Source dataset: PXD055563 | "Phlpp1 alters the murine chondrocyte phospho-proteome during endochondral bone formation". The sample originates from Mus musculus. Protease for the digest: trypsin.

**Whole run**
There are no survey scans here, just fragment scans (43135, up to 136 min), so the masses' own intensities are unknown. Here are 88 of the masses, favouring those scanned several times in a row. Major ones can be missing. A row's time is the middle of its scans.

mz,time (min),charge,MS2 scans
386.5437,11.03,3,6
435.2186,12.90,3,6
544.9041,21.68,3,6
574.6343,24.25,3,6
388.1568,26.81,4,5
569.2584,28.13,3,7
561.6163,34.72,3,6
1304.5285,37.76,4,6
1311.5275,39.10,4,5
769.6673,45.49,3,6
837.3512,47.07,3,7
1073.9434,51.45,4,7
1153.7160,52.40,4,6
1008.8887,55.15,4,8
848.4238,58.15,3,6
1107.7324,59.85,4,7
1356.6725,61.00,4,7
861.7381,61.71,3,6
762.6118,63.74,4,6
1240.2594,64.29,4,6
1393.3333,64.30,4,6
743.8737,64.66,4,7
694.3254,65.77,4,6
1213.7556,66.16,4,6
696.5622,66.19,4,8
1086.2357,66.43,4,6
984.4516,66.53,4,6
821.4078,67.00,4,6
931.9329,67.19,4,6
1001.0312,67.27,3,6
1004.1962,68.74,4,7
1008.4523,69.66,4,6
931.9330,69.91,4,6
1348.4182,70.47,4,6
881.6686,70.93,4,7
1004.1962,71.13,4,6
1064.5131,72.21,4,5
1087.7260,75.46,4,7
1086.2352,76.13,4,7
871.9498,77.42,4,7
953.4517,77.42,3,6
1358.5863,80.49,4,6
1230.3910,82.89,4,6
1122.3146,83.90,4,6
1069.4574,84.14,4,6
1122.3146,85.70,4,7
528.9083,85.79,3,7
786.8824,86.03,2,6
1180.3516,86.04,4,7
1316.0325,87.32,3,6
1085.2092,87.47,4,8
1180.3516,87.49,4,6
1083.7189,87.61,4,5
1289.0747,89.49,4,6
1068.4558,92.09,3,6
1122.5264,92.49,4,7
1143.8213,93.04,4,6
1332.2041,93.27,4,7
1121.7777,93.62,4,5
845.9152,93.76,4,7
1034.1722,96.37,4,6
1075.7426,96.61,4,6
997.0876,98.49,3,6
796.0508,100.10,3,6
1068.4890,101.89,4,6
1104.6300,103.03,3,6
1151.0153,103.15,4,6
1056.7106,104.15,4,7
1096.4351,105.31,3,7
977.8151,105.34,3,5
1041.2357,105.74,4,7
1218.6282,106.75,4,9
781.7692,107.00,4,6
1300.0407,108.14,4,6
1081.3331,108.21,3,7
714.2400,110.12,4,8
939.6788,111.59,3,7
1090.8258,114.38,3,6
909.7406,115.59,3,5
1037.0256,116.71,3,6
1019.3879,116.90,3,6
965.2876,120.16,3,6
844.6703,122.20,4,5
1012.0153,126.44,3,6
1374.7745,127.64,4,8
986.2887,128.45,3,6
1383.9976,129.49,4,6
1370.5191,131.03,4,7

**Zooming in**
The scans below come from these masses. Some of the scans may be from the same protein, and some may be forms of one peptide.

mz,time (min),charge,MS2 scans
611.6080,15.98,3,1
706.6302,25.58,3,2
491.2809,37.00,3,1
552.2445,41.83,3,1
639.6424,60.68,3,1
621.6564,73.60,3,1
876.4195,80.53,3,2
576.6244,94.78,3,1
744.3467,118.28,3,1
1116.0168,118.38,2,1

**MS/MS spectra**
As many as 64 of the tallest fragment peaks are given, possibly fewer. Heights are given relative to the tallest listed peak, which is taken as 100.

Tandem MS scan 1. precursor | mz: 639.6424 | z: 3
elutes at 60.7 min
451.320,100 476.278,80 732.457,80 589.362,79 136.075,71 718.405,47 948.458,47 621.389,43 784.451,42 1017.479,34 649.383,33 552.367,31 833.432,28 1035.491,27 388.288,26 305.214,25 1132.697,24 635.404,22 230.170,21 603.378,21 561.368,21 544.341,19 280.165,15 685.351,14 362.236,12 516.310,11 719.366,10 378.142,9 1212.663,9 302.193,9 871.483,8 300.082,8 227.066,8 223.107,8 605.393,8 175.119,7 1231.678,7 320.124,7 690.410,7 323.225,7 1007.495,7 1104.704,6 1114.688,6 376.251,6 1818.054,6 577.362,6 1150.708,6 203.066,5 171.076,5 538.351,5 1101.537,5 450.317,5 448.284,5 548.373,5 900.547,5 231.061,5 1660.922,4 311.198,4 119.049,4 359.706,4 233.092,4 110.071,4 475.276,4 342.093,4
Explained peaks:
- 451.320: y1
- 552.367: y2
- 719.366: y3
- 362.236: b1
- 476.278: b2
- 589.362: b3
- 718.405: b4
- 833.432: b5
- 948.458: b6
- 1035.491: b7
- 621.389: y3-H3PO4
- 311.198: y3-H3PO4++
- 784.451: y4-H3PO4
- 871.483: y5-H3PO4
- 1101.537: y7-H3PO4
- 1017.479: b7-H2O
- 448.284: a2
- 561.368: a3
- 690.410: a4
- 1007.495: a7
- 203.066: internal DS
- 231.061: internal DD
- 136.075: imm Y
- 305.214: tag ion
Best hit: (tmtpro)-GNLEDDSYS(ph)TK(tmtpro) 0.98
Source protein: STEAP1 protein (Steap1, Q9CWR7)

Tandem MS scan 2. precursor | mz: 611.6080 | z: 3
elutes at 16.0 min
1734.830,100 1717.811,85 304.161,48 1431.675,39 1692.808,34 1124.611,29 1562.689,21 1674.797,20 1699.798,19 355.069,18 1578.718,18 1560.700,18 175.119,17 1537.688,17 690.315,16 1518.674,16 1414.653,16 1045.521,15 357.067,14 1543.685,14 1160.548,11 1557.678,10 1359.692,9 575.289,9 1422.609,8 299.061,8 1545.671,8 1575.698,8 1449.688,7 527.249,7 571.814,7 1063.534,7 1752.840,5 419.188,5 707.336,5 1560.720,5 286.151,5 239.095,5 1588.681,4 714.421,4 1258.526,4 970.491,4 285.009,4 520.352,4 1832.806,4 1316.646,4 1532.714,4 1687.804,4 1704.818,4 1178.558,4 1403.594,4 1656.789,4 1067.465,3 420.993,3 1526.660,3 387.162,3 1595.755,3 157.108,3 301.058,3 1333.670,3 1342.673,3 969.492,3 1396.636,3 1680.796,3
Explained peaks:
- 175.119: y1
- 304.161: y2
- 419.188: y3
- 575.289: y4
- 690.315: y5
- 1258.526: b8
- 157.108: y1-H2O
- 286.151: y2-H2O
- 714.421: b4-H3PO4
- 1045.521: b7-H3PO4
- 1160.548: b8-H3PO4
- 1316.646: b9-H3PO4
- 1431.675: b10-H3PO4
- 1560.720: b11-H3PO4
- 1832.806: prec
- 387.162: internal DDR
Best hit: (tmtpro)-RS(ph)PSSEDDRDER 0.60 / (tmtpro)-RSPSS(ph)EDDRDER 0.20 / (tmtpro)-RSPS(ph)SEDDRDER 0.15
Too few site-determining ions to place the modification firmly.
Source protein: Katanin p80 WD40 repeat-containing subunit B1 (Katnb1, Q8BG40)

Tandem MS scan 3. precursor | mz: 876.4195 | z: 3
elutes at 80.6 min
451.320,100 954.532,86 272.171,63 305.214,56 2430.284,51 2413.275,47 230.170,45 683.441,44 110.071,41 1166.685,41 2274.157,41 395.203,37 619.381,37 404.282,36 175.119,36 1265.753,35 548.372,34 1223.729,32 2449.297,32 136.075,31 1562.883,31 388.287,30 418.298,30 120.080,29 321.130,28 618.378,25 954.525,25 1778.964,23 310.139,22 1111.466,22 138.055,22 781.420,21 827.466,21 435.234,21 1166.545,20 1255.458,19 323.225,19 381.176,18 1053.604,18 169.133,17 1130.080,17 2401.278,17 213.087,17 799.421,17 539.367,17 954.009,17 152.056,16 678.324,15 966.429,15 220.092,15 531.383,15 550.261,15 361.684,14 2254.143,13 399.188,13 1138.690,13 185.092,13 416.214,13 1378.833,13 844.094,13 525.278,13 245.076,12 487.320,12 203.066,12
Explained peaks:
- 175.119: y1
- 272.171: y2
- 954.532: b6
- 1053.604: b7
- 1166.685: b8
- 1265.753: b9
- 1378.833: b10
- 525.278: y5-H3PO4
- 1562.883: b12-H3PO4
- 1778.964: b14-H3PO4
- 954.009: b15-H3PO4++
- 1138.690: a8
- 399.188: internal SPDV
- 305.214: tag ion
Best hit: (tmtpro)-RPPSPDVIVLS(ph)DSEQPSS(ph)PR 0.50 / (tmtpro)-RPPSPDVIVLSDS(ph)EQPSS(ph)PR 0.35 / (tmtpro)-RPPSPDVIVLS(ph)DSEQPS(ph)SPR 0.05
Too few site-determining ions to place the modification firmly.
Source protein: Transcriptional repressor p66 alpha (Gatad2a, Q8CHY6)

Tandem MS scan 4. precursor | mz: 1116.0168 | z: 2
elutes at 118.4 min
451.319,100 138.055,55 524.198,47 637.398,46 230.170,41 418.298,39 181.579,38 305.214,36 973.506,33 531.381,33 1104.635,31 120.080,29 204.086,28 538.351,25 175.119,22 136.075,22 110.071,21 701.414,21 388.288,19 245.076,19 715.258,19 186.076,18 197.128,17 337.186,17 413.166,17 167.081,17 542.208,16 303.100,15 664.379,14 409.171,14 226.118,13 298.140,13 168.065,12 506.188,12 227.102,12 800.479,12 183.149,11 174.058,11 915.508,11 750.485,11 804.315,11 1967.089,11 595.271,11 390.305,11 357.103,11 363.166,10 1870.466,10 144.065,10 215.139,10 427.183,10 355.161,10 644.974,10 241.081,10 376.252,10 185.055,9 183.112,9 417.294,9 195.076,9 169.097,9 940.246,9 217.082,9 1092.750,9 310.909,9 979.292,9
Explained peaks:
- 451.319: y1
- 637.398: y2
- 750.485: y3
- 1104.635: y6
- 174.058: b1
- 303.100: b2
- 715.258: b6-H3PO4
- 305.214: tag ion
Best hit: (ac)-MEIS(ph)DDVTNPEQLWK(tmtpro) 0.65 / (ac)-MEISDDVT(ph)NPEQLWK(tmtpro) 0.35
Too few site-determining ions to place the modification firmly.
Source protein: STEAP1 protein (Steap1, Q9CWR7)

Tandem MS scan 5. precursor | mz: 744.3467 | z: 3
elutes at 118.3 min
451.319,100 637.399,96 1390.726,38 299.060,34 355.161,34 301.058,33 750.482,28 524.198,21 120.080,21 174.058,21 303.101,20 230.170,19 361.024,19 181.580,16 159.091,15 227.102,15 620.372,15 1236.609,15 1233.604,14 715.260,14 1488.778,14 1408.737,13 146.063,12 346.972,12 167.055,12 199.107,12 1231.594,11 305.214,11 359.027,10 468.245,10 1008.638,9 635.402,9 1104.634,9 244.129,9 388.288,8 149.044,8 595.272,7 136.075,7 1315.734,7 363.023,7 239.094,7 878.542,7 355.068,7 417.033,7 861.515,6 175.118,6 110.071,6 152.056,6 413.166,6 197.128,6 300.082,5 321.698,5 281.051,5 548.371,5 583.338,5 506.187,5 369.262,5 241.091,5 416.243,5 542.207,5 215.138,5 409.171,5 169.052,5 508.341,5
Explained peaks:
- 451.319: y1
- 637.399: y2
- 750.482: y3
- 878.542: y4
- 1104.634: y6
- 174.058: b1
- 303.101: b2
- 620.372: y2-NH3
- 861.515: y4-NH3
- 715.260: b6-H3PO4
- 146.063: a1
- 355.161: internal PEQ
- 468.245: internal PEQL
- 159.091: imm W
- 305.214: tag ion
Best hit: (ac)-MEIS(ph)DDVTNPEQLWK(tmtpro) 0.85 / (ac)-MEISDDVT(ph)NPEQLWK(tmtpro) 0.15
Too few site-determining ions to place the modification firmly.
Source protein: STEAP1 protein (Steap1, Q9CWR7)

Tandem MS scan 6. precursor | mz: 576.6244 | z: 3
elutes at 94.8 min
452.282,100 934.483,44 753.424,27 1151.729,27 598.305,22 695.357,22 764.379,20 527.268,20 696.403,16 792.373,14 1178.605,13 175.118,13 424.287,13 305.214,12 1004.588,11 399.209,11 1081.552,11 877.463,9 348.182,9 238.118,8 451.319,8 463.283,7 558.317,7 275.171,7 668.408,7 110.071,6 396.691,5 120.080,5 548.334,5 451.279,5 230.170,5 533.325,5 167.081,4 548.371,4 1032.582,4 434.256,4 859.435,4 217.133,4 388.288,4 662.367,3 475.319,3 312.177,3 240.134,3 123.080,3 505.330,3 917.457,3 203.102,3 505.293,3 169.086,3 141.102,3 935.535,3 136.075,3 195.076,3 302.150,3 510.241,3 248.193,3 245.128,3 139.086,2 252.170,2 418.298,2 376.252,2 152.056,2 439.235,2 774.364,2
Explained peaks:
- 175.118: y1
- 312.177: y2
- 399.209: y3
- 527.268: y4
- 598.305: y5
- 695.357: y6
- 348.182: y6++
- 452.282: b1
- 696.403: b3
- 753.424: b4
- 510.241: y4-NH3
- 764.379: y7-H3PO4
- 877.463: y8-H3PO4
- 439.235: y8-H3PO4++
- 934.483: y9-H3PO4
- 1081.552: y10-H3PO4
- 1178.605: y11-H3PO4
- 935.535: b6-H3PO4
- 1032.582: b7-H3PO4
- 424.287: a1
- 668.408: a3
- 217.133: internal PF-CO
- 245.128: internal PF
- 302.150: internal PFG
- 110.071: imm H
- 120.080: imm F
- 305.214: tag ion
Best hit: (tmtpro)-FPFGIS(ph)PAQSHR 0.99
Source protein: AT-rich interactive domain-containing protein 1A (Arid1a, A2BH40)

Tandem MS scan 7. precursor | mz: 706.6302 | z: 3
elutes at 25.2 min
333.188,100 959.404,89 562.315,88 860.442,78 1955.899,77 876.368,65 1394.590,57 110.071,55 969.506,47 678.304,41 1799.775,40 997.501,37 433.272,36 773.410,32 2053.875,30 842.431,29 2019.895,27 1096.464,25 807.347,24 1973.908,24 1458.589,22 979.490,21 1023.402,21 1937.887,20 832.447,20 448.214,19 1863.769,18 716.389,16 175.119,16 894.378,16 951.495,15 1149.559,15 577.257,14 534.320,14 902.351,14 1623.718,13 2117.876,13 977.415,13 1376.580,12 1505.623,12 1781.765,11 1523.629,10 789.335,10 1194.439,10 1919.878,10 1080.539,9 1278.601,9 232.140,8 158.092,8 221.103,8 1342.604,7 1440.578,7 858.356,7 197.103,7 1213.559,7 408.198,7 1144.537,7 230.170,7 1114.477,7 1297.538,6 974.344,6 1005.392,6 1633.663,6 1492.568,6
Explained peaks:
- 175.119: y1
- 232.140: y2
- 333.188: y3
- 448.214: y4
- 577.257: y5
- 678.304: y6
- 807.347: y7
- 974.344: y8
- 433.272: b1
- 562.315: b2
- 716.389: b4
- 773.410: b5
- 860.442: b6
- 997.501: b7
- 1144.537: b8
- 1440.578: b10
- 158.092: y1-NH3
- 789.335: y7-H2O
- 876.368: y8-H3PO4
- 1023.402: y9-H3PO4
- 1194.439: y10-CH4SO
- 1458.589: y14-H3PO4
- 1492.568: y14-CH4SO
- 842.431: b6-H2O
- 979.490: b7-H2O
- 1080.539: b8-CH4SO
- 1213.559: b9-H3PO4
- 1342.604: b10-H3PO4
- 1376.580: b10-CH4SO
- 534.320: a2
- 832.447: a6
- 969.506: a7
- 2117.876: prec
- 110.071: imm H
Best hit: (tmtpro)-QEPGGSHM(ox)S(ph)ETEDTGR 0.99
Source protein: G patch domain-containing protein 8 (Gpatch8, A2A6A1)

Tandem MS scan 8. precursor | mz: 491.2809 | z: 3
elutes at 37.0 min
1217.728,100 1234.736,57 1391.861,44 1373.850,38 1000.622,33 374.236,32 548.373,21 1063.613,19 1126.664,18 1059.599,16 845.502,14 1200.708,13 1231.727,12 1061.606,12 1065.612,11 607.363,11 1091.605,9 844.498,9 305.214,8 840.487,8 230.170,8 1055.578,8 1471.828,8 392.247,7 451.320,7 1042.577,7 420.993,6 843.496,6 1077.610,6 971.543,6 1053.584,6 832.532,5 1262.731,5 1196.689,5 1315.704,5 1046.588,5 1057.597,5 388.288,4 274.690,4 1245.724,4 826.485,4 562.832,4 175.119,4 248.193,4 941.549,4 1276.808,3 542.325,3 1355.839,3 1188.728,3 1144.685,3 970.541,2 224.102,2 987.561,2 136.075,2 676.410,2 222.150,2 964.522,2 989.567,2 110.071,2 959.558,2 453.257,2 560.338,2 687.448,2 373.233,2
Explained peaks:
- 451.320: y1
- 548.373: y2
- 274.690: y2++
- 832.532: y5
- 687.448: y3-NH3
- 542.325: b3-H3PO4
- 826.485: b6-H3PO4
- 1471.828: prec
- 305.214: tag ion
Best hit: (tmtpro)-GT(ph)PGARPK(tmtpro) 0.90
Source protein: G-protein coupled receptor-associated sorting protein 1 (Gprasp1, Q5U4C1)

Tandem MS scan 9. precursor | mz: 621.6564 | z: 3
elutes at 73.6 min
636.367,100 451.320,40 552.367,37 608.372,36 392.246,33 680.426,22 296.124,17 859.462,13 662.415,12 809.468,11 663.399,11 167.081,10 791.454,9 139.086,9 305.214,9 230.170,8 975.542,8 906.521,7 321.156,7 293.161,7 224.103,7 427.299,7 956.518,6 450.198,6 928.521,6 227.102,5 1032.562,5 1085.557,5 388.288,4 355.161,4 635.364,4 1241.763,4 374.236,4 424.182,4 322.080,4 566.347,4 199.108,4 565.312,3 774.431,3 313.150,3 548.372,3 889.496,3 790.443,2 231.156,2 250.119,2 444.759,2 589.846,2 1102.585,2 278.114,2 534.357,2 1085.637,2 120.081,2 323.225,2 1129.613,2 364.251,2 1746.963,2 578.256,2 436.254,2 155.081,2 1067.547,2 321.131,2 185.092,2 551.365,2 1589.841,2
Explained peaks:
- 451.320: y1
- 552.367: y2
- 680.426: y3
- 809.468: y4
- 906.521: y5
- 392.246: b1
- 636.367: b3
- 790.443: b5
- 534.357: y2-H2O
- 662.415: y3-H2O
- 663.399: y3-NH3
- 791.454: y4-H2O
- 889.496: y5-NH3
- 444.759: y5-H2O++
- 975.542: y6-H3PO4
- 1032.562: y7-H3PO4
- 1129.613: y8-H3PO4
- 565.312: y8-H3PO4++
- 859.462: b6-H3PO4
- 956.518: b7-H3PO4
- 1085.557: b8-H3PO4
- 364.251: a1
- 608.372: a3
- 155.081: internal PG
- 199.108: internal PE-CO
- 227.102: internal PE
- 322.080: internal PGS(ph)
- 355.161: internal PEQ
- 120.081: imm F
- 305.214: tag ion
Best hit: (tmtpro)-SPFPGS(ph)PEQTK(tmtpro) 0.99
Source protein: tRNA (guanine-N(7)-)-methyltransferase non-catalytic subunit WDR4 (Wdr4, Q9EP82)

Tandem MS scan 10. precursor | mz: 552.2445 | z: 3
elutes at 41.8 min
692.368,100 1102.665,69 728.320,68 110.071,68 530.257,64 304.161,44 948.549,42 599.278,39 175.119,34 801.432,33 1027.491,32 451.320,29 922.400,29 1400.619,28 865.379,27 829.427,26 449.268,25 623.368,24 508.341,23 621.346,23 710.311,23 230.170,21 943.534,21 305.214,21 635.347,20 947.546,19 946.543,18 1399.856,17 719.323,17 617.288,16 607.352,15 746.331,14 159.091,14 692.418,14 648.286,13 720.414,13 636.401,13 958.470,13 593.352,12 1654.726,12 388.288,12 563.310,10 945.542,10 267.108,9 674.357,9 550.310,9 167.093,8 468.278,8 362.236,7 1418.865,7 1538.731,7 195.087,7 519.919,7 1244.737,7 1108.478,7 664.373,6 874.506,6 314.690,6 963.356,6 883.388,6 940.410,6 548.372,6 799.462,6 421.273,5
Explained peaks:
- 175.119: y1
- 304.161: y2
- 530.257: y4
- 963.356: y7
- 362.236: b1
- 449.268: b2
- 635.347: b3
- 692.368: b4
- 829.427: b5
- 958.470: b6
- 599.278: y5-H3PO4
- 728.320: y6-H3PO4
- 865.379: y7-H3PO4
- 922.400: y8-H3PO4
- 1108.478: y9-H3PO4
- 674.357: b4-H2O
- 1027.491: b7-H3PO4
- 421.273: a2
- 607.352: a3
- 664.373: a4
- 801.432: a5
- 1654.726: prec
- 167.093: internal GH-CO
- 195.087: internal GH
- 267.108: internal HE
- 110.071: imm H
- 159.091: imm W
- 305.214: tag ion
Best hit: (tmtpro)-GSWGHES(ph)PEER 0.99
Source protein: G patch domain-containing protein 8 (Gpatch8, A2A6A1)

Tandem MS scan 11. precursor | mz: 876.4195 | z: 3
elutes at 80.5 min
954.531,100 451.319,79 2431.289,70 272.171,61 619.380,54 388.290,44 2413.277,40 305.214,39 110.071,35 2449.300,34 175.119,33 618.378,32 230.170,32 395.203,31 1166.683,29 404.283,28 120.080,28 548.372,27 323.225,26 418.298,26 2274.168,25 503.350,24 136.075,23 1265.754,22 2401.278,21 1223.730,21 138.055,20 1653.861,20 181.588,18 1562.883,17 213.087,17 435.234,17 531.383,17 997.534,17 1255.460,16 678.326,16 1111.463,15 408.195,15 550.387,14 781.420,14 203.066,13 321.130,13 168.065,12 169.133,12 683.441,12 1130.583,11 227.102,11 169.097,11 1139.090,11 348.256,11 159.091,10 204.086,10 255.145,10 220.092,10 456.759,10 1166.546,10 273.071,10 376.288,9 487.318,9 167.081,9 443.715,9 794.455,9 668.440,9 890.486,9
Explained peaks:
- 175.119: y1
- 272.171: y2
- 954.531: b6
- 1166.683: b8
- 1265.754: b9
- 255.145: y2-NH3
- 1562.883: b12-H3PO4
- 305.214: tag ion
Best hit: (tmtpro)-RPPSPDVIVLS(ph)DSEQPSS(ph)PR 0.50 / (tmtpro)-RPPSPDVIVLSDSEQPS(ph)S(ph)PR 0.15 / (tmtpro)-RPPSPDVIVLSDS(ph)EQPSS(ph)PR 0.15 / (tmtpro)-RPPSPDVIVLS(ph)DSEQPS(ph)SPR 0.05 / none of these 0.15
Too few site-determining ions to place the modification firmly.
Source protein: Transcriptional repressor p66 alpha (Gatad2a, Q8CHY6)

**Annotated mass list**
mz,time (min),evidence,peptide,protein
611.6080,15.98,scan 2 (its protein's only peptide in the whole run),(tmtpro)-RS(ph)PSSEDDRDER (site uncertain),Katnb1 (rests on one peptide)
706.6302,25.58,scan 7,(tmtpro)-QEPGGSHM(ox)S(ph)ETEDTGR,Gpatch8
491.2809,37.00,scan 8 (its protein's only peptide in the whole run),(tmtpro)-GT(ph)PGARPK(tmtpro),Gprasp1 (rests on one peptide)
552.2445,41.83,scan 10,(tmtpro)-GSWGHES(ph)PEER,Gpatch8
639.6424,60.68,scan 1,(tmtpro)-GNLEDDSYS(ph)TK(tmtpro),Steap1
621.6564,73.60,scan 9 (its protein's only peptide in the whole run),(tmtpro)-SPFPGS(ph)PEQTK(tmtpro),Wdr4 (rests on one peptide)
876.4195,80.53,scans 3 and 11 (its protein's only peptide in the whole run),(tmtpro)-RPPSPDVIVLS(ph)DSEQPSS(ph)PR (site uncertain),Gatad2a (rests on one peptide)
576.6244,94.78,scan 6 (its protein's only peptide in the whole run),(tmtpro)-FPFGIS(ph)PAQSHR,Arid1a (rests on one peptide)
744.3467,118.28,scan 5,(ac)-MEIS(ph)DDVTNPEQLWK(tmtpro) (site uncertain),Steap1
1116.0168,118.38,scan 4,(ac)-MEIS(ph)DDVTNPEQLWK(tmtpro) (site uncertain),Steap1

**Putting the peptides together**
- Scans 1, 4 and 5: 2 peptides of STEAP1 protein (Steap1, Q9CWR7). These scans cover residues 1-15 and 20-30 of its 339 residues.
- Scans 7 and 10: 2 peptides of G patch domain-containing protein 8 (Gpatch8, A2A6A1). These scans cover residues 640-655 and 1012-1022 of its 1505 residues.